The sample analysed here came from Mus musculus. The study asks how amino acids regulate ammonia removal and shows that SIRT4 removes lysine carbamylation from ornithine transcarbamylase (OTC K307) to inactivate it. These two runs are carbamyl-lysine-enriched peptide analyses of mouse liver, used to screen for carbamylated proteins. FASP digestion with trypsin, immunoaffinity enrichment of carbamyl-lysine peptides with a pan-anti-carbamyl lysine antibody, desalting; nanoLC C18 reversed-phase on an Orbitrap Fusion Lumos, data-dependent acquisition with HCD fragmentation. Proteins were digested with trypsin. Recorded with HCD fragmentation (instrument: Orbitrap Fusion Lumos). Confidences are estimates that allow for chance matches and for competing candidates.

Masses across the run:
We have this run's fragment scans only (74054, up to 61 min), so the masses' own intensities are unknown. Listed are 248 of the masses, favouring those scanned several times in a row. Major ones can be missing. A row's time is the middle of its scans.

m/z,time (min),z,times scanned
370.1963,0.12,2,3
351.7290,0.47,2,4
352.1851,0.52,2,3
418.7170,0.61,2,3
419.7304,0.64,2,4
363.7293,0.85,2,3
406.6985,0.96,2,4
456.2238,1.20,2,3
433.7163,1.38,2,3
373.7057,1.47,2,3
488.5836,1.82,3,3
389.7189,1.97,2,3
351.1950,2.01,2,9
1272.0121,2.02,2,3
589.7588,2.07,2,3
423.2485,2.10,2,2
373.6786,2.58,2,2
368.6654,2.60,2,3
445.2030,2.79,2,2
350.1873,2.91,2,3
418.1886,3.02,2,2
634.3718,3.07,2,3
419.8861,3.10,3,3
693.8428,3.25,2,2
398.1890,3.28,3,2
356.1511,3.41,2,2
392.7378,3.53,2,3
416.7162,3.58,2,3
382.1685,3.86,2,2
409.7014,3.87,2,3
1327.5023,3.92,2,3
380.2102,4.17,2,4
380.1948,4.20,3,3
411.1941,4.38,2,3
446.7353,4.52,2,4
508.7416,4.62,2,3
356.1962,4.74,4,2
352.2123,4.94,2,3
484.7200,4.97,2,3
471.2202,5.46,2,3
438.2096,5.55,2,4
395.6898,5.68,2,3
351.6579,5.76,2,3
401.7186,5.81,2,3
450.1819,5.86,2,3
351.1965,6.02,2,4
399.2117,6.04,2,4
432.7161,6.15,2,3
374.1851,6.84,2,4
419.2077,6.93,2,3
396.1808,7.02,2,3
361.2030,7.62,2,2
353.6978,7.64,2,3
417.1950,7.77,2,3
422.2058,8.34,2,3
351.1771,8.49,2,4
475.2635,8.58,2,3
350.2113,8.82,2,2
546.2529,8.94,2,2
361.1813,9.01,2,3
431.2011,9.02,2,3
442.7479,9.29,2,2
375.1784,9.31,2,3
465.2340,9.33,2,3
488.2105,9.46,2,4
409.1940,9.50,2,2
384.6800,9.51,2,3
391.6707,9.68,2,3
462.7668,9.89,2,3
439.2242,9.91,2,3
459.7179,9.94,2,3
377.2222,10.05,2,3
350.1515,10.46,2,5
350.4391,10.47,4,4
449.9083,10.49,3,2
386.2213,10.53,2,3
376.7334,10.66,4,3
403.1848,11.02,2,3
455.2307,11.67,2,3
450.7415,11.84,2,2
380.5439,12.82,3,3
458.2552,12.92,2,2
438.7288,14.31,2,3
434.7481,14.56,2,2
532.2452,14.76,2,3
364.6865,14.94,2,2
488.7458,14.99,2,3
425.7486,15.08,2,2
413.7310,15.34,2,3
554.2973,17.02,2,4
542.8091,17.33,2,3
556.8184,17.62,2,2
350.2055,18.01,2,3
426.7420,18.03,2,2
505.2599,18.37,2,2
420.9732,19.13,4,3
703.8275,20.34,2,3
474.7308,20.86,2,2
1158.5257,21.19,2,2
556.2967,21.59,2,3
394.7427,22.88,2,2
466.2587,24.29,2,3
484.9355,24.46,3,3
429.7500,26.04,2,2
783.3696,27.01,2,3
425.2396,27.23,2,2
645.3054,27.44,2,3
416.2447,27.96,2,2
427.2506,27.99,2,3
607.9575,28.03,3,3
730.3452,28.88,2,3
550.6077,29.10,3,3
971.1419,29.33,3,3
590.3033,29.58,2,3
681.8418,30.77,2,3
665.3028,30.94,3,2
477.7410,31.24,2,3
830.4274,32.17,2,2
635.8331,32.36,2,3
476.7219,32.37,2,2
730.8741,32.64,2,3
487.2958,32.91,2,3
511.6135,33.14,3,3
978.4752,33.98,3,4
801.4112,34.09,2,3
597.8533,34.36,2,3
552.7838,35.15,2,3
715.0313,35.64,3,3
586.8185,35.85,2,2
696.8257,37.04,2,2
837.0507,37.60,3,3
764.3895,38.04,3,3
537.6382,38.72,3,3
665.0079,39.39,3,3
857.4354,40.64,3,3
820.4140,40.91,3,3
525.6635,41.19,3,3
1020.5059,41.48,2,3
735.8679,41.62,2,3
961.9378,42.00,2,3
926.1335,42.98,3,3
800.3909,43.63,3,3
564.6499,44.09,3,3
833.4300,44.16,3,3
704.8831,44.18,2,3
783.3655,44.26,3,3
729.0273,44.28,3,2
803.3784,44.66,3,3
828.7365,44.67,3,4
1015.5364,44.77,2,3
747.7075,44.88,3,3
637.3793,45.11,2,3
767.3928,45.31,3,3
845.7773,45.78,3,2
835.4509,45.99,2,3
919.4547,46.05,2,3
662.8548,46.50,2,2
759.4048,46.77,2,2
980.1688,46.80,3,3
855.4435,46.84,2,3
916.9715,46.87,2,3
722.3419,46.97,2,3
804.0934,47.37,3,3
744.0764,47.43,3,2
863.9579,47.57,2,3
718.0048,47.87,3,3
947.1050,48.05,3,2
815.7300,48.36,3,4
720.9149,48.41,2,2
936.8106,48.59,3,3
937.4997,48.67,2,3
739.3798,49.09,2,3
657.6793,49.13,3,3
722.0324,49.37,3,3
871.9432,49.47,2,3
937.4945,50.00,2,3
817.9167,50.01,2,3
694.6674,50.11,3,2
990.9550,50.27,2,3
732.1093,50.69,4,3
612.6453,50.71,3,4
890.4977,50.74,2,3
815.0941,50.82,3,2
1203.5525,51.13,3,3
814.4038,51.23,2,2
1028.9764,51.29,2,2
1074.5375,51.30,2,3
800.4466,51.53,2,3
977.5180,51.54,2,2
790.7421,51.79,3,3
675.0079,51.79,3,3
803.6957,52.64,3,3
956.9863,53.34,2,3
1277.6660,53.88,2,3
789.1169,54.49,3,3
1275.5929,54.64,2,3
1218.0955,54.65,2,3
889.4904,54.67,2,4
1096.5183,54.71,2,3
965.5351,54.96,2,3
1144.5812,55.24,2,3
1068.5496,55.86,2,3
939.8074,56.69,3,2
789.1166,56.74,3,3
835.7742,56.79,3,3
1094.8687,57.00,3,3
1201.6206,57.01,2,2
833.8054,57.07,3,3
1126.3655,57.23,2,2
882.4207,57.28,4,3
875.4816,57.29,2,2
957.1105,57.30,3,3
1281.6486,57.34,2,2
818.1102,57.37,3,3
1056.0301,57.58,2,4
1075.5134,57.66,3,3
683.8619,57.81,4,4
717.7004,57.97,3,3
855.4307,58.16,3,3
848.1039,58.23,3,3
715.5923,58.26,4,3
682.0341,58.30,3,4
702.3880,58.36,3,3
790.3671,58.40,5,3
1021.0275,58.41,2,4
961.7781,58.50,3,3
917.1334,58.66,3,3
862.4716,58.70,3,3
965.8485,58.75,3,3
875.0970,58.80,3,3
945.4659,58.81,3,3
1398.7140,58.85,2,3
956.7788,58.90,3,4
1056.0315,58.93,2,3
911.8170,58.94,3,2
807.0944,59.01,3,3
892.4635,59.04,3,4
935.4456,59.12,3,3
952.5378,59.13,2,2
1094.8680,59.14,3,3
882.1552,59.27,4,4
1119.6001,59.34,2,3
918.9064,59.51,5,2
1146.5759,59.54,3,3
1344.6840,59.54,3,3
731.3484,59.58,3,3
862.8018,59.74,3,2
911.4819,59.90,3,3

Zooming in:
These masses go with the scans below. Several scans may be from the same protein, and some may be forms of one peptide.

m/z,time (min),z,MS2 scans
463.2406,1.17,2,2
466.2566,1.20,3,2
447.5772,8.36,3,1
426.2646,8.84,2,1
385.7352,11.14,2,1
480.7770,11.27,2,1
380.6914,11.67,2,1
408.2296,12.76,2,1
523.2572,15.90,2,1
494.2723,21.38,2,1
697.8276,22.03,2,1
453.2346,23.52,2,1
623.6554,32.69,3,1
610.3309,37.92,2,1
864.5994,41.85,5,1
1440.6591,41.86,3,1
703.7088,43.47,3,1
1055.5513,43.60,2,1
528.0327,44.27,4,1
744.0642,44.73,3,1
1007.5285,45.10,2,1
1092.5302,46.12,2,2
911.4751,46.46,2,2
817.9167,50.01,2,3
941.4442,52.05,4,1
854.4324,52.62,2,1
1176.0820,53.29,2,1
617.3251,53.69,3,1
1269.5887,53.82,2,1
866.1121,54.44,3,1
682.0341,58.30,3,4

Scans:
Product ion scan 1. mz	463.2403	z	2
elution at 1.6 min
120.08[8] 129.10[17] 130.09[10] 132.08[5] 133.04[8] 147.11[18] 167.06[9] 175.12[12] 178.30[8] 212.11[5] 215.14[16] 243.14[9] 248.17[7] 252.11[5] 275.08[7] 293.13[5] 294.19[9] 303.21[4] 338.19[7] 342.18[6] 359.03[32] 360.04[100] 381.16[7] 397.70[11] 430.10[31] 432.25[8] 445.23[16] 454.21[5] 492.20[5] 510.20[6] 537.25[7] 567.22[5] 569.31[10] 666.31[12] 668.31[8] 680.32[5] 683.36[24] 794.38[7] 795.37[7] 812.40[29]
Peaks accounted for: 147.11 = y1 +K; 303.21 = y3 +GV; 432.25 = y4 +E; 569.31 = y5 +H; 683.36 = y6 +N; 342.18 = y6(2+); 812.40 = y7 +E; 243.14 = b2 +IE; 680.32 = b6; 129.10 = y1-H2O; 130.09 = y1-NH3; 794.38 = y7-H2O; 795.37 = y7-NH3; 397.70 = y7-H2O(2+); 215.14 = a2; 381.16 = int. ENH; 510.20 = int. ENHE
Peptide: IENHEGVK
Probability correct: 99%
Other contenders: none close
From: Pyruvate kinase PKLR (Pklr, P53657)

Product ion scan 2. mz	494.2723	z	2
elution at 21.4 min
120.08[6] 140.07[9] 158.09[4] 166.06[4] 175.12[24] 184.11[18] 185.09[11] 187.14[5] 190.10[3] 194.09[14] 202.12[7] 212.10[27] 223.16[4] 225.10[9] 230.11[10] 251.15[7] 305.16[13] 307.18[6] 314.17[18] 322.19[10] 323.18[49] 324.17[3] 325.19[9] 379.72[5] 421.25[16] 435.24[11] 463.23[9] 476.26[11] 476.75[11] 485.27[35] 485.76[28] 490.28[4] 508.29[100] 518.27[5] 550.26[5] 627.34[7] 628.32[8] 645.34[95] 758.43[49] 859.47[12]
Peaks accounted for: 175.12 = y1 +R; 322.19 = y2 +F; 421.25 = y3 +V; 508.29 = y4 +S; 645.34 = y5 +H; 323.18 = y5(2+); 758.43 = y6 +I; 379.72 = y6(2+); 859.47 = y7 +T; 230.11 = b2 +QT; 158.09 = y1-NH3; 305.16 = y2-NH3; 490.28 = y4-H2O; 627.34 = y5-H2O; 628.32 = y5-NH3; 314.17 = y5-H2O(2+); 212.10 = b2-H2O; 325.19 = b3-H2O; 463.23 = b4-NH3; 550.26 = b5-NH3; 202.12 = a2; 485.27 = precursor-H2O(2+); 485.76 = precursor-NH3(2+); 223.16 = int. IH-CO; 225.10 = int. HS; 251.15 = int. IH; 324.17 = int. HSV; 120.08 = immonium F
Peptide: QTIHSVFR
Probability correct: 99%
Other contenders: none close
From: ATP-binding cassette sub-family D member 3 (Abcd3, P55096)

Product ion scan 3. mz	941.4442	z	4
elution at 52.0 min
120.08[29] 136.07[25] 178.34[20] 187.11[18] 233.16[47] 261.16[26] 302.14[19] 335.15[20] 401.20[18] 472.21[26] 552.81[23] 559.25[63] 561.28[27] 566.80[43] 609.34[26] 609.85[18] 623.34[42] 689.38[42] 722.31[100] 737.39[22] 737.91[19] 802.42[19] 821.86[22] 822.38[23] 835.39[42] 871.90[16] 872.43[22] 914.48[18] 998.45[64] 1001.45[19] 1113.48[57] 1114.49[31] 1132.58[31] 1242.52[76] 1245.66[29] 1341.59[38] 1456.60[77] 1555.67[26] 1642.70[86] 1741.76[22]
Peaks accounted for: 335.15 = y2 +C[Carbamidomethyl]R; 472.21 = y3 +H; 559.25 = y4 +S; 722.31 = y5 +Y; 835.39 = y6 +I; 998.45 = y7 +Y; 1113.48 = y8 +D; 1242.52 = y9 +E; 1341.59 = y10 +V; 1456.60 = y11 +D; 1555.67 = y12 +V; 1642.70 = y13 +S; 821.86 = y13(2+); 1741.76 = y14 +V; 261.16 = b2 +LF; 561.28 = b4 +YH; 689.38 = b5 +K; 914.48 = b7 +PQ; 1132.58 = b9 +FA; 566.80 = b9(2+); 1245.66 = b10 +I; 623.34 = b10(2+); 737.39 = b12(2+) +LD; 233.16 = a2; 187.11 = int. VS; 302.14 = int. SVD; 401.20 = int. VSVD; 120.08 = immonium F; 136.07 = immonium Y
Peptide: LFYHKPQFAILDEC[Carbamidomethyl]TSAVSVDVEDYIYSHC[Carbamidomethyl]R
Probability correct: 99%
Other contenders: none close
From: ATP-binding cassette sub-family D member 3 (Abcd3, P55096)

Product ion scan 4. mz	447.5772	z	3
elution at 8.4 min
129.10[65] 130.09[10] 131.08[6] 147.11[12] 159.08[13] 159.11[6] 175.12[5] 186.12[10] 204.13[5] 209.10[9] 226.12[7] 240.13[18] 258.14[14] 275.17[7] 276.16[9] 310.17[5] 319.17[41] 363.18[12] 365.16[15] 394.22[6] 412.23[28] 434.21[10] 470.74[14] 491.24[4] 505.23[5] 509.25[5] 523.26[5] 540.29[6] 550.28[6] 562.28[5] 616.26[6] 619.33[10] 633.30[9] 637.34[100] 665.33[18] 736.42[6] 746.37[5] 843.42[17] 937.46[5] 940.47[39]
Peaks accounted for: 147.11 = y1 +K; 276.16 = y2 +E; 505.23 = y4 +NN[Deamidated]; 746.37 = y6 +LQ; 843.42 = y7 +P; 940.47 = y8 +P; 470.74 = y8(2+); 129.10 = y1-H2O; 130.09 = y1-NH3; 258.14 = y2-H2O; 616.26 = y5-NH3; 665.33 = int. PPLQNN[Deamidated]
Peptide: KSGKPPLQNN[Deamidated]EK
Probability correct: 65%
Other contenders: KSGKPPLQN[Deamidated]NEK, 30%
From: ATP-binding cassette sub-family D member 3 (Abcd3, P55096)

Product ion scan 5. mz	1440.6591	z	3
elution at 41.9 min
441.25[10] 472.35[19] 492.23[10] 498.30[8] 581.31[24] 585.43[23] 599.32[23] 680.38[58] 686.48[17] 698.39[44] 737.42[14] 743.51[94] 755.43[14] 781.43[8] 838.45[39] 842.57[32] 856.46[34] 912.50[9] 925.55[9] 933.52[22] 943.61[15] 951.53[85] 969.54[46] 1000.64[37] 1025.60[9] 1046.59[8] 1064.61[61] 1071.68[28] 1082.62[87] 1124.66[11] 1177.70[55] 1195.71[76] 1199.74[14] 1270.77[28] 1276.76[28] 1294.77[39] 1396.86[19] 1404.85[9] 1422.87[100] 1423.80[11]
Peaks accounted for: 492.23 = y5
Peptide: C[Carbamidomethyl]LSTPC[Carbamidomethyl]HTSGHIC[Carbamidomethyl]YFVSKPGSSEPSAVFTGDTLFVAGC[Carbamidomethyl]GK selected as M+1
Probability correct: 45%
Other contenders: none close
From: Hydroxyacylglutathione hydrolase, mitochondrial (Hagh, Q99KB8), if the peptide is right

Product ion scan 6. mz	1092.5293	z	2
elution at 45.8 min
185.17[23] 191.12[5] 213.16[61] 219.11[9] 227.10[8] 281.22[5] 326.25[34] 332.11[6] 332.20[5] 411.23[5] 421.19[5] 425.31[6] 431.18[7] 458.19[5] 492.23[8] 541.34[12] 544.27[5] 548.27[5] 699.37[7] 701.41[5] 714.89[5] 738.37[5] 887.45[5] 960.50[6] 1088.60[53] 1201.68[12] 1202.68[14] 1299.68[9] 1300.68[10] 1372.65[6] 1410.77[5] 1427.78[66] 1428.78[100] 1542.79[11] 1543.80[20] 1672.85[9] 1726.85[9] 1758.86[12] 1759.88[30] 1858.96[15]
Peaks accounted for: 421.19 = y4; 492.23 = y5 +A; 738.37 = y7 +FV; 1372.65 = y13; 1542.79 = y15 +AV; 1726.85 = y17 +PS; 458.19 = b5; 1543.80 = y15 13C
Peptide: PGSSEPSAVFTGDTLFVAGC[Carbamidomethyl]GK
Probability correct: 60%
Other contenders: none close
From: Hydroxyacylglutathione hydrolase, mitochondrial (Hagh, Q99KB8), if the peptide is right

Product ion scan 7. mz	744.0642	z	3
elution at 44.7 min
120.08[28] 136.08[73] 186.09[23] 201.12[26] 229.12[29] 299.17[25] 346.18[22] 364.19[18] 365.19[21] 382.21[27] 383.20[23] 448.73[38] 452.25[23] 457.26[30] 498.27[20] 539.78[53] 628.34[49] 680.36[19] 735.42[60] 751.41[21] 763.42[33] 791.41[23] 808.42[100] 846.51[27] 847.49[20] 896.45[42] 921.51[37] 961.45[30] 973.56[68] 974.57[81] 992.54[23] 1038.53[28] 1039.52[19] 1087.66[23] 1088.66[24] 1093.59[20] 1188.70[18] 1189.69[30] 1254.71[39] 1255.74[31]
Peaks accounted for: 452.25 = y4; 680.36 = y6 +VE; 751.41 = y7 +A; 921.51 = y9 +IG; 992.54 = y10 +A; 1093.59 = y11 +T; 808.42 = b8; 1038.53 = b10 +TE; 364.19 = y3-NH3; 791.41 = b8-NH3; 120.08 = immonium F
Peptide: AAPLSRDPTEVTAIGAVEASFK
Probability correct: 90%
Other contenders: none close
From: Pyruvate kinase PKLR (Pklr, P53657)

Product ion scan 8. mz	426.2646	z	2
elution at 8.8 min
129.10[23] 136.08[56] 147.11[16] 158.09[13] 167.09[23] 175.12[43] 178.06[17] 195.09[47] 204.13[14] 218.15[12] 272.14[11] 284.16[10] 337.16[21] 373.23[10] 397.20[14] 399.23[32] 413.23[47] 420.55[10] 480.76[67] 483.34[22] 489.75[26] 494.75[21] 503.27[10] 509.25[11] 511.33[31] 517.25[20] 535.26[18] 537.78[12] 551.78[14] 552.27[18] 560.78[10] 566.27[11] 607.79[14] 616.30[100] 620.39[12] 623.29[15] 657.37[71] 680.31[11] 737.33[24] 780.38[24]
Peaks accounted for: 147.11 = y1 +K; 204.13 = y2 +G; 511.33 = b5; 129.10 = y1-H2O; 483.34 = a5
Peptide: RALGLHGK
Probability correct: 90%
Other contenders: none close
From: ATP-binding cassette sub-family D member 3 (Abcd3, P55096)

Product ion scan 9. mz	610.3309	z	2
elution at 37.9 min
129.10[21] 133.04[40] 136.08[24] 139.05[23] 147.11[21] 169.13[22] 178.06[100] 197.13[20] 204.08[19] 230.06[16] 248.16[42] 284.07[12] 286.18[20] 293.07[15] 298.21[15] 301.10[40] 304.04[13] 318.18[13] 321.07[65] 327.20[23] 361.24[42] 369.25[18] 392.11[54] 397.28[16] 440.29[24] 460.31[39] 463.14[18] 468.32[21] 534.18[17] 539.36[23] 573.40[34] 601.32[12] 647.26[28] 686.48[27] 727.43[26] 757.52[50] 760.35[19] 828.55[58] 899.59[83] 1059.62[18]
Peaks accounted for: 147.11 = y1 +K; 248.16 = y2 +T; 361.24 = y3 +L; 460.31 = y4 +V; 573.40 = y5 +I; 686.48 = y6 +I; 757.52 = y7 +A; 828.55 = y8 +A; 899.59 = y9 +A; 1059.62 = y10 +C[Carbamidomethyl]; 321.07 = b2 +C[Carbamidomethyl]C[Carbamidomethyl]; 392.11 = b3 +A; 463.14 = b4 +A; 534.18 = b5 +A; 647.26 = b6 +I; 760.35 = b7 +I; 129.10 = y1-H2O; 133.04 = a1; 293.07 = a2; 601.32 = precursor-H2O(2+); 298.21 = int. AII; 327.20 = int. AAAI; 369.25 = int. AAII; 397.28 = int. AIIV
Peptide: C[Carbamidomethyl]C[Carbamidomethyl]AAAIIVLTK
Probability correct: 99%
Other contenders: none close
From: Pyruvate kinase PKLR (Pklr, P53657)

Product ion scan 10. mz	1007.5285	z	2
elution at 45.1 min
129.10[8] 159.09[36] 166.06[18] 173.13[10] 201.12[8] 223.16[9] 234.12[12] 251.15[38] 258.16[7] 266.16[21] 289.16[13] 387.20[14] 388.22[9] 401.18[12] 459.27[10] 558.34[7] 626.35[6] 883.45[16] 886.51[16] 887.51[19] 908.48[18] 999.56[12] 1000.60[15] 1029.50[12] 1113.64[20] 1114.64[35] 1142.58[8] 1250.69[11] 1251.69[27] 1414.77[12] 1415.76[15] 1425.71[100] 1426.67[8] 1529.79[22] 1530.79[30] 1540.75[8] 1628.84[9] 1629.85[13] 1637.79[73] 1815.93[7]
Peaks accounted for: 289.16 = y3 +GGR; 459.27 = y5 +AV; 558.34 = y6 +V; 886.51 = y9 +TQV; 1113.64 = y11 +NI; 1250.69 = y12 +H; 201.12 = b2 +TV; 387.20 = b3 +W; 883.45 = b16-NH3(2+); 173.13 = a2; 401.18 = int. WVD; 159.09 = immonium W
Peptide: TVWVDYHNITQVVAVGGR
Probability correct: 90%
Other contenders: none close
From: Pyruvate kinase PKLR (Pklr, P53657)

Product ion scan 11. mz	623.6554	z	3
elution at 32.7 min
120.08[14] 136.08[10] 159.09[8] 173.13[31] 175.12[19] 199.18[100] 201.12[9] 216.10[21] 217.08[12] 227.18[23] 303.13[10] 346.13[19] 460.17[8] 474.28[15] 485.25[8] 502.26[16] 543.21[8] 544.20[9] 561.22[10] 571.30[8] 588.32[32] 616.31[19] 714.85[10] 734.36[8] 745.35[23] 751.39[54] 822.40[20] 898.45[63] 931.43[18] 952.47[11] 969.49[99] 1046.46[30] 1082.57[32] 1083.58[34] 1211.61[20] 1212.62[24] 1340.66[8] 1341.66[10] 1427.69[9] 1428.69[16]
Peaks accounted for: 175.12 = y1 +R; 474.28 = y4 +GNK; 588.32 = y5 +N; 751.39 = y6 +Y; 898.45 = y7 +F; 969.49 = y8 +A; 485.25 = y8(2+); 1082.57 = y9 +I; 1211.61 = y10 +E; 1340.66 = y11 +E; 1427.69 = y12 +S; 227.18 = b2 +LI; 571.30 = y5-NH3; 734.36 = y6-NH3; 952.47 = y8-NH3; 199.18 = a2; 216.10 = int. TN; 217.08 = int. SE; 303.13 = int. TNS; 346.13 = int. SEE; 120.08 = immonium F; 136.08 = immonium Y; 1083.58 = y9 13C; 1212.62 = y10 13C; 1341.66 = y11 13C
Peptide: LITNSEEIAFYNGNKR
Probability correct: 99%
Other contenders: none close
From: ATP-binding cassette sub-family D member 3 (Abcd3, P55096)
Probably co-isolated: SLDWENPTER, charge 2, m/z 623.79; its peaks: 201.12 = b2; 502.26 = y4; 616.31 = y5; 745.35 = y6; 931.43 = y7; 1046.46 = y8

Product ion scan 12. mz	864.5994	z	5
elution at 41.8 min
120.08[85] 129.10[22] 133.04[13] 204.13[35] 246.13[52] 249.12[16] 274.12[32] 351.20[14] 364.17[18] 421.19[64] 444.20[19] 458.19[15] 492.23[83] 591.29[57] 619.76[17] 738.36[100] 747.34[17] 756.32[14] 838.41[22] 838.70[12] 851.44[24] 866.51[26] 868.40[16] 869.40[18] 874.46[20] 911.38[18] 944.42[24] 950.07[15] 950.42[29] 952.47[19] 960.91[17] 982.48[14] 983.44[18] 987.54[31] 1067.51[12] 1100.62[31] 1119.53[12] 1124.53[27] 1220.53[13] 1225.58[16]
Peaks accounted for: 204.13 = y2 +GK; 364.17 = y3 +C[Carbamidomethyl]; 421.19 = y4 +G; 492.23 = y5 +A; 591.29 = y6 +V; 738.36 = y7 +F; 851.44 = y8 +L; 952.47 = y9 +T; 1067.51 = y10 +D; 1124.53 = y11 +G; 1225.58 = y12 +T; 619.76 = b11(2+); 756.32 = b13(2+) +IC[Carbamidomethyl]; 911.38 = b15(2+) +YF; 960.91 = b16(2+) +V; 129.10 = y1-H2O; 133.04 = a1; 246.13 = a2; 249.12 = int. FT; 458.19 = int. PGSSE; 120.08 = immonium F
Peptide: C[Carbamidomethyl]LSTPC[Carbamidomethyl]HTSGHIC[Carbamidomethyl]YFVSKPGSSEPSAVFTGDTLFVAGC[Carbamidomethyl]GK
Probability correct: 90%
Other contenders: none close
From: Hydroxyacylglutathione hydrolase, mitochondrial (Hagh, Q99KB8)

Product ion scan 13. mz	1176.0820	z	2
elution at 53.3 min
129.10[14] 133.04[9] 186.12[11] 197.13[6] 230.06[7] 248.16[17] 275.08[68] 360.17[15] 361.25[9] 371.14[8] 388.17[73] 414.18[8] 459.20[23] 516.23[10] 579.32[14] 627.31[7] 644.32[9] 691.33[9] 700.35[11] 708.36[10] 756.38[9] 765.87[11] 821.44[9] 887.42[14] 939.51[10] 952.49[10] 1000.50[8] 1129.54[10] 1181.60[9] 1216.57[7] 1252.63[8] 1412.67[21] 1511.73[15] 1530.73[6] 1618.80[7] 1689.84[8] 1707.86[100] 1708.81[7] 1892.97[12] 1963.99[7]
Peaks accounted for: 248.16 = y2 +TK; 361.25 = y3 +I; 579.32 = y5 +SM; 708.36 = y6 +E; 821.44 = y7 +L; 952.49 = y8 +M; 1181.60 = y10 +TQ; 1252.63 = y11 +A; 1412.67 = y12 +C[Carbamidomethyl]; 1511.73 = y13 +V; 756.38 = y13(2+); 1707.86 = y15 +PV; 1892.97 = y17 +GK; 1963.99 = y18 +A; 275.08 = b2 +C[Carbamidomethyl]N; 388.17 = b3 +L; 459.20 = b4 +A; 516.23 = b5 +G; 644.32 = b6 +K; 939.51 = b9 +PVV; 700.35 = b13(2+); 1530.73 = b14 +M; 765.87 = b14(2+); 691.33 = y6-NH3; 1689.84 = y15-H2O; 371.14 = b3-NH3; 627.31 = b12-H2O(2+); 133.04 = a1; 360.17 = a3; 186.12 = int. GK; 197.13 = int. PV
Peptide: C[Carbamidomethyl]NLAGKPVVC[Carbamidomethyl]ATQMLESMITK
Probability correct: 99%
Other contenders: none close
From: Pyruvate kinase PKLR (Pklr, P53657)

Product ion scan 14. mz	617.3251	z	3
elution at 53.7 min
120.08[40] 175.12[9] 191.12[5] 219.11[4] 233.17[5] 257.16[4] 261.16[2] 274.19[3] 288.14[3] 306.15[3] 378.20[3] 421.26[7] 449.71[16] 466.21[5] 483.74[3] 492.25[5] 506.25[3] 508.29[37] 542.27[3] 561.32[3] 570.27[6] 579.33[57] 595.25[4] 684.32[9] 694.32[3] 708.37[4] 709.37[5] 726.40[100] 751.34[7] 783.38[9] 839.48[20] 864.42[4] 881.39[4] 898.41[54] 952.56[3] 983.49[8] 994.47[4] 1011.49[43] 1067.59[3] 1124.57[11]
Peaks accounted for: 175.12 = y1 +R; 274.19 = y2 +V; 421.26 = y3 +F; 508.29 = y4 +S; 579.33 = y5 +A; 726.40 = y6 +F; 839.48 = y7 +I; 952.56 = y8 +I; 1067.59 = y9 +D; 709.37 = y12(2+) +HNV; 570.27 = b5; 684.32 = b6 +N; 783.38 = b7 +V; 898.41 = b8 +D; 449.71 = b8(2+); 1011.49 = b9 +I; 506.25 = b9(2+); 1124.57 = b10 +I; 257.16 = y2-NH3; 561.32 = y5-H2O; 881.39 = b8-NH3; 994.47 = b9-NH3; 542.27 = a5; 983.49 = a9; 191.12 = int. FA-CO; 219.11 = int. FA; 233.17 = int. IF-CO; 261.16 = int. IF; 288.14 = int. FAS-H2O; 306.15 = int. FAS; 466.21 = int. HNVD; 120.08 = immonium F
Peptide: FGVEHNVDIIFASFVR
Probability correct: 99%
Other contenders: none close
From: a variant or close relative of Pyruvate kinase PKLR (Pklr, P53657)

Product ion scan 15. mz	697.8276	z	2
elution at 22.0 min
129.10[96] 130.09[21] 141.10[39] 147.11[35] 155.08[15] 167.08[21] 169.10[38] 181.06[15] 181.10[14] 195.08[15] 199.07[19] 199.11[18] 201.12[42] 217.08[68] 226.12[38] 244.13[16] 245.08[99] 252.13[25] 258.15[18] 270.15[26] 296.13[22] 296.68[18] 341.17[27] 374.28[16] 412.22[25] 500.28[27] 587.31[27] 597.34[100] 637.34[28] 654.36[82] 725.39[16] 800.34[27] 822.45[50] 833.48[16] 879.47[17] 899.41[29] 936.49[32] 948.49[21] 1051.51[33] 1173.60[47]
Peaks accounted for: 147.11 = y1 +K; 500.28 = y6; 597.34 = y7 +P; 654.36 = y8 +G; 725.39 = y9 +A; 822.45 = y10 +P; 879.47 = y11 +G; 936.49 = y12 +G; 1051.51 = y13 +D; 245.08 = b2 +DE; 129.10 = y1-H2O; 130.09 = y1-NH3; 201.12 = y2-NH3; 217.08 = a2; 141.10 = int. PA-CO; 155.08 = int. GP; 169.10 = int. PA; 226.12 = int. GPA; 252.13 = int. GPP
Peptide: DEVDGGPAGPPGGAAK
Probability correct: 90%
Other contenders: none close
From: Cell cycle control protein 50A (Tmem30a, Q8VEK0)

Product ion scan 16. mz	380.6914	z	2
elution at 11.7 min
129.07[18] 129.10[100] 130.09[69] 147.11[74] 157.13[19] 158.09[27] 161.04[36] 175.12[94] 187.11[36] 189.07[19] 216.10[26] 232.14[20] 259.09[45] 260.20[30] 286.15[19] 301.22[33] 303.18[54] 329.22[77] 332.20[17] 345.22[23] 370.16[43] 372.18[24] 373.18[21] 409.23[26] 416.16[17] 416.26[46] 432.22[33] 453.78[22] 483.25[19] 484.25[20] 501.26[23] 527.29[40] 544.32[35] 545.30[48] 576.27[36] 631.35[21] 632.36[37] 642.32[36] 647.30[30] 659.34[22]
Peaks accounted for: 175.12 = y1 +R; 232.14 = y2 +G; 345.22 = y3 +L; 416.26 = y4 +A; 544.32 = y5 +Q; 416.16 = b4; 158.09 = y1-NH3; 527.29 = y5-NH3; 189.07 = a2; 372.18 = precursor-NH3(2+)
Peptide: M[Oxidation]S[Dehydrated]QALGR
Probability correct: 90%
Other contenders: none close
From: ATP-binding cassette sub-family D member 3 (Abcd3, P55096)

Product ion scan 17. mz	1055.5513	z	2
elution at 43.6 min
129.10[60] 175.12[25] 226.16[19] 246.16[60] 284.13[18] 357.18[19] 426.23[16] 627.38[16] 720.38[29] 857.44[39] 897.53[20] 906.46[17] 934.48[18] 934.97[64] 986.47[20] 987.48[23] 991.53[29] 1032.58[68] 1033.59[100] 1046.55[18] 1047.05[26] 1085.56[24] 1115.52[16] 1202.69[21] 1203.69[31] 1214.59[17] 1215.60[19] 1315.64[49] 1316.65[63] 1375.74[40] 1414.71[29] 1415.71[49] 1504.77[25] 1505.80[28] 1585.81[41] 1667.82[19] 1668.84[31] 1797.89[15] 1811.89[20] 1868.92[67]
Peaks accounted for: none made
Peptide: no reliable match

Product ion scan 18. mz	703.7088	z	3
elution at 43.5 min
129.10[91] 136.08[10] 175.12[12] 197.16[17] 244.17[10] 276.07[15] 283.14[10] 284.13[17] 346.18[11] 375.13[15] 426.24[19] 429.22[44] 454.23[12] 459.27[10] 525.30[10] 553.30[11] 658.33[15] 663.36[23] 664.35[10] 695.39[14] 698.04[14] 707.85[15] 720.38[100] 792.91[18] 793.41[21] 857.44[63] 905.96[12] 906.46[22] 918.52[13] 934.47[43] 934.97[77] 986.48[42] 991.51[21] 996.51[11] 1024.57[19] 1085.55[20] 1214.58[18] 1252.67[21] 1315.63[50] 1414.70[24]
Peaks accounted for: 175.12 = y1 +R; 346.18 = y3 +GN; 459.27 = y4 +L; 663.36 = y6 +GF; 720.38 = y7 +G; 857.44 = y8 +H; 429.22 = y8(2+); 986.48 = y9 +E; 1085.55 = y10 +V; 1214.58 = y11 +E; 1315.63 = y12 +T; 658.33 = y12(2+); 1414.70 = y13 +V; 707.85 = y13(2+); 792.91 = y15(2+) +GL; 905.96 = y17(2+) +PE; 934.47 = y18(2+) +G; 525.30 = b5; 1024.57 = b10; 1252.67 = b12 +VE; 698.04 = precursor-NH3(3+); 284.13 = int. GPE; 793.41 = y15(2+) 13C; 906.46 = y17(2+) 13C; 934.97 = y18(2+) 13C
Peptide: KIGPEGLVTEVEHGGFLGNR
Probability correct: 99%
Other contenders: none close
From: Pyruvate kinase PKLR (Pklr, P53657)

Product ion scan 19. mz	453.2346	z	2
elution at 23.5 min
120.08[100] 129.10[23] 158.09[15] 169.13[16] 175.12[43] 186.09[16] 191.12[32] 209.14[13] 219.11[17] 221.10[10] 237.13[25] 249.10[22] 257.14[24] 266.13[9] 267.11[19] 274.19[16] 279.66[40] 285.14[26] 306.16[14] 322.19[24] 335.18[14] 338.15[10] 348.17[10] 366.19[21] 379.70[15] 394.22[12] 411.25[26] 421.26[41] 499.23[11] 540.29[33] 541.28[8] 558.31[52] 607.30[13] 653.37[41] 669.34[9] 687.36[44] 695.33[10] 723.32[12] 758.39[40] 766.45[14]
Peaks accounted for: 175.12 = y1 +R; 322.19 = y2 +F; 421.26 = y3 +V; 558.31 = y4 +H; 279.66 = y4(2+); 687.36 = y5 +E; 758.39 = y6 +A; 379.70 = y6(2+); 219.11 = b2 +FA; 158.09 = y1-NH3; 541.28 = y4-NH3; 669.34 = y5-H2O; 335.18 = y5-H2O(2+); 191.12 = a2; 209.14 = int. HV-CO; 237.13 = int. HV; 249.10 = int. EH-H2O; 267.11 = int. EH; 338.15 = int. AEH; 120.08 = immonium F
Peptide: FAEHVFR
Probability correct: 99%
Other contenders: none close
From: Hippocalcin-like protein 1 (Hpcal1, P62748) (or a close relative)
Probably co-isolated: HFVDSHHQKPVNAIIEHVR, charge 5, m/z 453.44; its peaks: 274.19 = y2; 285.14 = b2; 411.25 = y3; 499.23 = b4; 540.29 = y4; 653.37 = y5; 723.32 = b6

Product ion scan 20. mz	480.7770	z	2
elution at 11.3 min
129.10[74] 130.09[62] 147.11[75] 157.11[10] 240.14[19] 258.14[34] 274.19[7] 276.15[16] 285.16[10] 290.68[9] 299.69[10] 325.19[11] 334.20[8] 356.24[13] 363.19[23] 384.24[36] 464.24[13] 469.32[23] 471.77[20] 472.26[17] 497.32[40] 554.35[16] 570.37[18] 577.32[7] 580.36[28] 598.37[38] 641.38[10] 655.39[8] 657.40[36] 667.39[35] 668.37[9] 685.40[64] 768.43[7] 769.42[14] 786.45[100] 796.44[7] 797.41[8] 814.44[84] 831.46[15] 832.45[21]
Peaks accounted for: 147.11 = y1 +K; 276.15 = y2 +E; 363.19 = y3 +S; 464.24 = y4 +T; 577.32 = y5 +L; 285.16 = b2 +RQ; 384.24 = b3 +V; 497.32 = b4 +L; 598.37 = b5 +T; 299.69 = b5(2+); 685.40 = b6 +S; 814.44 = b7 +E; 129.10 = y1-H2O; 130.09 = y1-NH3; 258.14 = y2-H2O; 786.45 = y7-H2O; 580.36 = b5-H2O; 290.68 = b5-H2O(2+); 667.39 = b6-H2O; 668.37 = b6-NH3; 334.20 = b6-H2O(2+); 796.44 = b7-H2O; 797.41 = b7-NH3; 356.24 = a3; 469.32 = a4; 570.37 = a5; 657.40 = a6; 471.77 = precursor-H2O(2+); 472.26 = precursor-NH3(2+)
Peptide: RQVLTSEK
Probability correct: 99%
Other contenders: none close
From: Complement C3 (C3, P01027)

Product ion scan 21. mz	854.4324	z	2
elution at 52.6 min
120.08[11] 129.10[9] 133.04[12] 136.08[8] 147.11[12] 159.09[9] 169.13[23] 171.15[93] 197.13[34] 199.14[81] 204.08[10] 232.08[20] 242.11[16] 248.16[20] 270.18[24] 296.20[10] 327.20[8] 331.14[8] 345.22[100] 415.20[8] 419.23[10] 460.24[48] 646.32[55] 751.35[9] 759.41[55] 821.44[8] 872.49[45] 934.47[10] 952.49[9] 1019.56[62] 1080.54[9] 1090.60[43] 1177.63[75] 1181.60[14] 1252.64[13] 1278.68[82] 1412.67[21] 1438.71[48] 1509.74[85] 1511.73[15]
Relative to scan 13, this peptide measures about 643.30 Da lighter. Recurring here: scan 13's y2, y7, y8, y10, y11, y12 and y13.
Peaks accounted for: 147.11 = y1 +K; 248.16 = y2 +T; 821.44 = y7; 952.49 = y8 +M; 1080.54 = y9 +Q; 1181.60 = y10 +T; 1252.64 = y11 +A; 1412.67 = y12 +C[Carbamidomethyl]; 1511.73 = y13 +V; 197.13 = b2 +PV; 296.20 = b3 +V; 129.10 = y1-H2O; 934.47 = y8-H2O; 169.13 = a2; 133.04 = immonium C(cam)
Peptide: PVVC[Carbamidomethyl]ATQMLESMITK
Probability correct: 90%
Other contenders: none close
From: Pyruvate kinase PKLR (Pklr, P53657)

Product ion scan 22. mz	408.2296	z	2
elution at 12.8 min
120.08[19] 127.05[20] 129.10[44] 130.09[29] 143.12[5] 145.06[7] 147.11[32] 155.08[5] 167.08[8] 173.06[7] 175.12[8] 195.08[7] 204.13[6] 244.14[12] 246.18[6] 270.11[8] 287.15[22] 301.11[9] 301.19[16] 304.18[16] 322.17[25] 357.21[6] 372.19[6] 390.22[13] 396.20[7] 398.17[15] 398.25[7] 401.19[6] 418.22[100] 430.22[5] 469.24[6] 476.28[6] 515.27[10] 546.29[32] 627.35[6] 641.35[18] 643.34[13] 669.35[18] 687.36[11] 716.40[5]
Peaks accounted for: 147.11 = y1 +K; 204.13 = y2 +G; 301.19 = y3 +P; 304.18 = b2 +FR; 418.22 = b3 +N; 515.27 = b4 +P; 669.35 = b6 +PG; 129.10 = y1-H2O; 130.09 = y1-NH3; 287.15 = b2-NH3; 401.19 = b3-NH3; 390.22 = a3; 641.35 = a6; 155.08 = int. PG; 120.08 = immonium F
Peptide: FRNPPGK
Probability correct: 99%
Other contenders: none close
From: Cell cycle control protein 50A (Tmem30a, Q8VEK0)

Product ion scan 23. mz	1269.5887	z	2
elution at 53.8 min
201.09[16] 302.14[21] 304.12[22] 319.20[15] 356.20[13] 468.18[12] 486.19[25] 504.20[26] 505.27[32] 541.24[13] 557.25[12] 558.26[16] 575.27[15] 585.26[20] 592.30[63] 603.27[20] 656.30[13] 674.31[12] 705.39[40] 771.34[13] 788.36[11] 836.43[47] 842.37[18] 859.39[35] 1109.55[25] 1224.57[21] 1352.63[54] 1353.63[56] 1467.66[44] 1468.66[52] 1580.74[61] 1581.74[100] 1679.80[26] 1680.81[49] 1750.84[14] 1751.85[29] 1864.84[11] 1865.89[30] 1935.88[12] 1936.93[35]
Peaks accounted for: 319.20 = y3 +TAK; 505.27 = y5 +GE; 592.30 = y6 +S; 705.39 = y7 +L; 836.43 = y8 +M; 1109.55 = y10 +C[Carbamidomethyl]I; 1224.57 = y11 +D; 1352.63 = y13 +GA; 1467.66 = y14 +D; 1580.74 = y15 +L; 1679.80 = y16 +V; 1750.84 = y17 +A; 201.09 = b2 +AE; 302.14 = b3 +T; 504.20 = b5 +SD; 603.27 = b6 +V; 674.31 = b7 +A; 788.36 = b8 +N; 859.39 = b9 +A; 575.27 = y6-NH3; 486.19 = b5-H2O; 585.26 = b6-H2O; 656.30 = b7-H2O; 771.34 = b8-NH3; 842.37 = b9-NH3; 304.12 = int. TSD; 356.20 = int. VANA; 1353.63 = y13 13C; 1468.66 = y14 13C; 1581.74 = y15 13C; 1680.81 = y16 13C; 1751.85 = y17 13C
Peptide: AETSDVANAVLDGADC[Carbamidomethyl]IMLSGETAK
Probability correct: 99%
Other contenders: none close
From: Pyruvate kinase PKLR (Pklr, P53657)

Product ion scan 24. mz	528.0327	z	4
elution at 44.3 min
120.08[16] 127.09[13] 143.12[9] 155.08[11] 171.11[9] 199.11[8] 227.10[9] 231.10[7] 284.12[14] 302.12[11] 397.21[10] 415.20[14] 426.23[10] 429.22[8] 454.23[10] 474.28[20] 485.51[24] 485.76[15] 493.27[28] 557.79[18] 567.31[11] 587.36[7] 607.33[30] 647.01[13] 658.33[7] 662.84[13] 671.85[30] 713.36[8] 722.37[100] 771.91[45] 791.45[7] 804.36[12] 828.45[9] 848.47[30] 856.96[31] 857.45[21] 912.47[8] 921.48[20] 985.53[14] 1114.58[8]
Peaks accounted for: 474.28 = y4; 587.36 = y5 +L; 791.45 = y7 +GF; 848.47 = y8 +G; 985.53 = y9 +H; 493.27 = y9(2+); 1114.58 = y10 +E; 557.79 = y10(2+); 607.33 = y11(2+) +V; 671.85 = y12(2+) +E; 722.37 = y13(2+) +T; 771.91 = y14(2+) +V; 828.45 = y15(2+) +L; 856.96 = y16(2+) +G; 921.48 = y17(2+) +E; 647.01 = y18(3+) +P; 485.51 = y18(4+); 171.11 = b2 +IG; 397.21 = b4 +PE; 454.23 = b5 +G; 567.31 = b6 +L; 662.84 = y12-H2O(2+); 713.36 = y13-H2O(2+); 912.47 = y17-H2O(2+); 143.12 = a2; 426.23 = a5; 127.09 = int. GP-CO; 155.08 = int. GP; 199.11 = int. PE-CO; 227.10 = int. PE; 231.10 = int. TE; 284.12 = int. GPE; 120.08 = immonium F; 485.76 = y18(4+) 13C
Peptide: IGPEGLVTEVEHGGFLGNRK
Probability correct: 99%
Other contenders: none close
From: Pyruvate kinase PKLR (Pklr, P53657)

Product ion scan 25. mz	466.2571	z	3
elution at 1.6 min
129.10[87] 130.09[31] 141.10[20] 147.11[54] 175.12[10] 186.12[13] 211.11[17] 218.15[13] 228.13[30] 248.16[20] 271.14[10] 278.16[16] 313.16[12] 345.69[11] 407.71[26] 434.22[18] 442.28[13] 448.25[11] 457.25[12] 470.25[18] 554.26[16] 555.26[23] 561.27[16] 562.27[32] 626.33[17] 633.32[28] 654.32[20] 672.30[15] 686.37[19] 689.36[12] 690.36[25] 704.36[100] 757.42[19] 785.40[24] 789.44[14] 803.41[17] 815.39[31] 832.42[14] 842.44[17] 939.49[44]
Peaks accounted for: 147.11 = y1 +K; 842.44 = y7; 939.49 = y8 +P; 470.25 = y8(2+); 129.10 = y1-H2O; 130.09 = y1-NH3; 313.16 = b3-NH3
Peptide: K[Carbamidomethyl]SGKPPLQNNEK
Probability correct: 30%
Other contenders: KSGK[Carbamidomethyl]PPLQNNEK, 10%
From: ATP-binding cassette sub-family D member 3 (Abcd3, P55096), if the peptide is right

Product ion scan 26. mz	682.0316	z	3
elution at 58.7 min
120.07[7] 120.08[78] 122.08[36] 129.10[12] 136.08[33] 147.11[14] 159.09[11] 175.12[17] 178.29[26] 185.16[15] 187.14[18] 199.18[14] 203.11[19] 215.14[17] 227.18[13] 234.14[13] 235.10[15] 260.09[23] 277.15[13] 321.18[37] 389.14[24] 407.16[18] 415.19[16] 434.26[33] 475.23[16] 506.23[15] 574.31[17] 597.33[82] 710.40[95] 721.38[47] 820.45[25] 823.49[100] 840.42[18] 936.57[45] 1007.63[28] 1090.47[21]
Peaks accounted for: 147.11 = y1 +K; 234.14 = y2 +S; 321.18 = y3 +S; 434.26 = y4 +L; 597.33 = y5 +Y; 710.40 = y6 +I; 823.49 = y7 +L; 936.57 = y8 +I; 1007.63 = y9 +A; 260.09 = b3 +DGS; 407.16 = b4 +F; 506.23 = b5 +V; 129.10 = y1-H2O; 389.14 = b4-H2O; 187.14 = int. LT-CO; 199.18 = int. IL-CO; 215.14 = int. LT; 227.18 = int. IL; 277.15 = int. IY; 120.08 = immonium F; 136.08 = immonium Y
Peptide: DGSFVLTESTAILIYLSSK
Probability correct: 99%
Other contenders: none close
From: Glutathione S-transferase theta-2 (Gstt2, Q61133)

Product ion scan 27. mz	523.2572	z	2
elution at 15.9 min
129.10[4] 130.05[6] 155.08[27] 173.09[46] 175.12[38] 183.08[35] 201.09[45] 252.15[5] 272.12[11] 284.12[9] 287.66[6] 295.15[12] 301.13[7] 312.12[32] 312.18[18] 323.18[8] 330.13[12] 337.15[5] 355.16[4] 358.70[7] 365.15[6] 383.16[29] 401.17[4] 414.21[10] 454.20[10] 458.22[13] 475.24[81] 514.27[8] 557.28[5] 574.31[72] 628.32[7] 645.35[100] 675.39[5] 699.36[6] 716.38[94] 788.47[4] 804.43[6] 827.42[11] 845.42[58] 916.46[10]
Peaks accounted for: 175.12 = y1 +R; 312.18 = y2 +H; 475.24 = y3 +Y; 574.31 = y4 +V; 287.66 = y4(2+); 645.35 = y5 +A; 323.18 = y5(2+); 716.38 = y6 +A; 358.70 = y6(2+); 845.42 = y7 +E; 916.46 = y8 +A; 201.09 = b2 +EA; 330.13 = b3 +E; 401.17 = b4 +A; 295.15 = y2-NH3; 458.22 = y3-NH3; 557.28 = y4-NH3; 628.32 = y5-NH3; 699.36 = y6-NH3; 827.42 = y7-H2O; 414.21 = y7-H2O(2+); 183.08 = b2-H2O; 312.12 = b3-H2O; 383.16 = b4-H2O; 454.20 = b5-H2O; 173.09 = a2; 272.12 = int. AEA; 301.13 = int. YH
Peptide: EAEAAVYHR
Probability correct: 99%
Other contenders: none close
From: Pyruvate kinase PKLR (Pklr, P53657)

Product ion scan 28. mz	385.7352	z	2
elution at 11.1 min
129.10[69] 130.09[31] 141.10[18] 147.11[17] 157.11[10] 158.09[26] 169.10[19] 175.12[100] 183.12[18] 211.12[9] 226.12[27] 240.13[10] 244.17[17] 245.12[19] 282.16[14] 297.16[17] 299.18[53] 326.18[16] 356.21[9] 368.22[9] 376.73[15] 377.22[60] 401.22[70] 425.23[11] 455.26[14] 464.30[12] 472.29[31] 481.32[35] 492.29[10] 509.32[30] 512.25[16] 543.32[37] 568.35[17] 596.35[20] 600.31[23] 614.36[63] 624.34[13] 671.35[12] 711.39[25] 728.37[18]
Peaks accounted for: 175.12 = y1 +R; 472.29 = y4 +PLS; 543.32 = y5 +A; 614.36 = y6 +A; 299.18 = b3 +RAA; 509.32 = b5 +PL; 596.35 = b6 +S; 158.09 = y1-NH3; 245.12 = y2-NH3; 455.26 = y4-NH3; 211.12 = b2-NH3; 282.16 = b3-NH3; 492.29 = b5-NH3; 481.32 = a5; 568.35 = a6; 376.73 = precursor-H2O(2+); 377.22 = precursor-NH3(2+); 141.10 = int. AP-CO; 169.10 = int. AP; 240.13 = int. AAP
Peptide: RAAPLSR
Probability correct: 99%
Other contenders: none close
From: Pyruvate kinase PKLR (Pklr, P53657)

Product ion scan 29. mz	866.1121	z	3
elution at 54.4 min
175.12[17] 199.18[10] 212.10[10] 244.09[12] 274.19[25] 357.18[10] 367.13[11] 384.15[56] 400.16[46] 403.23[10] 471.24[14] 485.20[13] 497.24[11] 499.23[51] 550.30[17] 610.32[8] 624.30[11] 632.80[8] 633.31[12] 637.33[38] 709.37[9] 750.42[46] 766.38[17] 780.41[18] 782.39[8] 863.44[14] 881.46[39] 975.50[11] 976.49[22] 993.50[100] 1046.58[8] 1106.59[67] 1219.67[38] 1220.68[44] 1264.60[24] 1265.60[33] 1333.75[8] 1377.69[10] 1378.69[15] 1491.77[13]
Peaks accounted for: 175.12 = y1 +R; 274.19 = y2 +V; 403.23 = y3 +E; 550.30 = y4 +F; 637.33 = y5 +S; 750.42 = y6 +L; 993.50 = y8 +QD; 1106.59 = y9 +I; 1219.67 = y10 +L; 400.16 = b3 +FDH; 499.23 = b4 +V; 709.37 = b6 +PL; 780.41 = b7 +A; 881.46 = b8 +T; 1264.60 = b12; 632.80 = b12(2+); 1377.69 = b13 +I; 975.50 = y8-H2O; 976.49 = y8-NH3; 863.44 = b8-H2O; 471.24 = a4; 244.09 = int. QD; 357.18 = int. IQD; 384.15 = int. PNGD; 497.24 = int. PNGDI; 610.32 = int. PNGDIL; 633.31 = b12(2+) 13C; 1220.68 = y10 13C; 1265.60 = b12 13C; 1378.69 = b13 13C
Peptide: FDHVPLATPNGDILIQDLSFEVR
Probability correct: 90%
Other contenders: none close
From: ATP-binding cassette sub-family D member 3 (Abcd3, P55096)

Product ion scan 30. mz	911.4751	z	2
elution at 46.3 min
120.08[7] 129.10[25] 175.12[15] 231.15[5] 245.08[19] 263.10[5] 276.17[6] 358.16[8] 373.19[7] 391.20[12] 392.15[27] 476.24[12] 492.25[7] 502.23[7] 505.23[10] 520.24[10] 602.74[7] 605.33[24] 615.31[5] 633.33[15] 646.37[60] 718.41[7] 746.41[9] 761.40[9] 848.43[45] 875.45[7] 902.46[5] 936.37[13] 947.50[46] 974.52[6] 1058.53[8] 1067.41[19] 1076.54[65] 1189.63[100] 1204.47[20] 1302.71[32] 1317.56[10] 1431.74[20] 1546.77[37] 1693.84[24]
Peaks accounted for: 175.12 = y1 +R; 646.37 = y6; 761.40 = y7 +D; 848.43 = y8 +S; 947.50 = y9 +V; 1076.54 = y10 +E; 1189.63 = y11 +L; 1302.71 = y12 +I; 1431.74 = y13 +E; 1546.77 = y14 +D; 1693.84 = y15 +F; 276.17 = b2 +KF; 391.20 = b3 +D; 520.24 = b4 +E; 633.33 = b5 +I; 746.41 = b6 +L; 875.45 = b7 +E; 974.52 = b8 +V; 1058.53 = y10-H2O; 373.19 = b3-H2O; 502.23 = b4-H2O; 615.31 = b5-H2O; 492.25 = a4; 605.33 = a5; 718.41 = a6; 902.46 = precursor-H2O(2+); 263.10 = int. FD; 358.16 = int. DEI; 120.08 = immonium F
Peptide: KFDEILEVSDGIMVAR
Probability correct: 99%
Other contenders: none close
From: a variant or close relative of Pyruvate kinase PKLR (Pklr, P53657)
Probably co-isolated: DEFLLHMSEEDWDR, charge 2, m/z 911.39; its peaks: 245.08 = b2; 392.15 = b3; 505.23 = b4; 936.37 = y7; 1067.41 = y8; 1204.47 = y9; 1317.56 = y10

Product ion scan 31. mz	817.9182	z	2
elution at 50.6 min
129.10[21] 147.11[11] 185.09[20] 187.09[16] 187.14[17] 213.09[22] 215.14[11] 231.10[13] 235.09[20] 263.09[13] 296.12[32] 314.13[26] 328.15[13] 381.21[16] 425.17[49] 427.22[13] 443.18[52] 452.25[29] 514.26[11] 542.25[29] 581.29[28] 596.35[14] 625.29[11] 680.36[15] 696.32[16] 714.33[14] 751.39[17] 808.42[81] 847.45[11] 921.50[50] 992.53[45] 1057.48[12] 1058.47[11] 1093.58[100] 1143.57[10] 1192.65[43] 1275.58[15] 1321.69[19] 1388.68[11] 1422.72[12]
Against scan 7, this peptide measures about 595.35 Da lighter. Shared peaks include that scan's y4, y6, y7, y9, y10 and y11. Shifted by that mass: that scan's b10 to 443.18 (b4 here).
Peaks accounted for: 147.11 = y1 +K; 381.21 = y3 +SF; 452.25 = y4 +A; 581.29 = y5 +E; 680.36 = y6 +V; 751.39 = y7 +A; 808.42 = y8 +G; 921.50 = y9 +I; 992.53 = y10 +A; 1093.58 = y11 +T; 1192.65 = y12 +V; 1321.69 = y13 +E; 213.09 = b2 +DP; 314.13 = b3 +T; 443.18 = b4 +E; 542.25 = b5 +V; 714.33 = b7 +TA; 129.10 = y1-H2O; 296.12 = b3-H2O; 425.17 = b4-H2O; 625.29 = b6-H2O; 696.32 = b7-H2O; 185.09 = a2; 231.10 = int. TE; 328.15 = int. PTE; 427.22 = int. PTEV
Peptide: DPTEVTAIGAVEASFK
Probability correct: 99%
Other contenders: none close
From: Pyruvate kinase PKLR (Pklr, P53657)

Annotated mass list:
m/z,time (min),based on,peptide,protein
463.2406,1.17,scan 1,IENHEGVK,Pklr
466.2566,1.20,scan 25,K[Carbamidomethyl]SGKPPLQNNEK (only a guess),"Abcd3, if the peptide is right"
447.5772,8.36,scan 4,KSGKPPLQNN[Deamidated]EK (site uncertain),Abcd3
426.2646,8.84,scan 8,RALGLHGK,Abcd3
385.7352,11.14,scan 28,RAAPLSR,Pklr
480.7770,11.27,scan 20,RQVLTSEK,C3
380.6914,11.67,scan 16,M[Oxidation]S[Dehydrated]QALGR,Abcd3
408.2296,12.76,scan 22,FRNPPGK,Tmem30a
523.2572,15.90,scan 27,EAEAAVYHR,Pklr
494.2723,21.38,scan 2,QTIHSVFR,Abcd3
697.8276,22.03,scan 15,DEVDGGPAGPPGGAAK,Tmem30a
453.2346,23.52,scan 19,FAEHVFR,Hpcal1 (or a close relative)
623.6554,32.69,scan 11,LITNSEEIAFYNGNKR,Abcd3
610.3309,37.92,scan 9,C[Carbamidomethyl]C[Carbamidomethyl]AAAIIVLTK,Pklr
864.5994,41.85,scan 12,C[Carbamidomethyl]LSTPC[Carbamidomethyl]HTSGHIC[Carbamidomethyl]YFVSKPGSSEPSAVFTGDTLFVAGC[Carbamidomethyl]GK,Hagh
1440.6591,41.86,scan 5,C[Carbamidomethyl]LSTPC[Carbamidomethyl]HTSGHIC[Carbamidomethyl]YFVSKPGSSEPSAVFTGDTLFVAGC[Carbamidomethyl]GK selected as M+1 (only a guess),"Hagh, if the peptide is right"
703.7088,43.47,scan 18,KIGPEGLVTEVEHGGFLGNR,Pklr
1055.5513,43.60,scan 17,unknown,-
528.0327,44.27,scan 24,IGPEGLVTEVEHGGFLGNRK,Pklr
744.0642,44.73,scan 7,AAPLSRDPTEVTAIGAVEASFK,Pklr
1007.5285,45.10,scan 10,TVWVDYHNITQVVAVGGR,Pklr
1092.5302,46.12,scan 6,PGSSEPSAVFTGDTLFVAGC[Carbamidomethyl]GK (uncertain),"Hagh, if the peptide is right"
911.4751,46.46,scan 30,KFDEILEVSDGIMVAR,a variant or close relative of Pklr
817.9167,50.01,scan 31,DPTEVTAIGAVEASFK,Pklr
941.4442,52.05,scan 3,LFYHKPQFAILDEC[Carbamidomethyl]TSAVSVDVEDYIYSHC[Carbamidomethyl]R,Abcd3
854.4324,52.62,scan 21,PVVC[Carbamidomethyl]ATQMLESMITK,Pklr
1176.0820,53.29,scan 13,C[Carbamidomethyl]NLAGKPVVC[Carbamidomethyl]ATQMLESMITK,Pklr
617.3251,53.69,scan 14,FGVEHNVDIIFASFVR,a variant or close relative of Pklr
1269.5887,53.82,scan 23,AETSDVANAVLDGADC[Carbamidomethyl]IMLSGETAK,Pklr
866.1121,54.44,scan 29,FDHVPLATPNGDILIQDLSFEVR,Abcd3
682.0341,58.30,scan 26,DGSFVLTESTAILIYLSSK,Gstt2

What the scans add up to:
- Scans 1, 7, 9, 10, 13, 14, 18, 21, 23, 24, 27, 28, 30 and 31: 14 peptides of Pyruvate kinase PKLR (Pklr, P53657) or of its close relatives.
- Scans 2, 3, 4, 8, 11, 16 and 29: 7 peptides of ATP-binding cassette sub-family D member 3 (Abcd3, P55096). These scans cover residues 31-50, 272-287, 290-297, 367-373, 442-464 and 584-614 of its 659 residues. Scan 25 may belong here too.
- Scans 15 and 22: 2 peptides of Cell cycle control protein 50A (Tmem30a, Q8VEK0). These scans cover residues 9-24 and 216-222 of its 364 residues.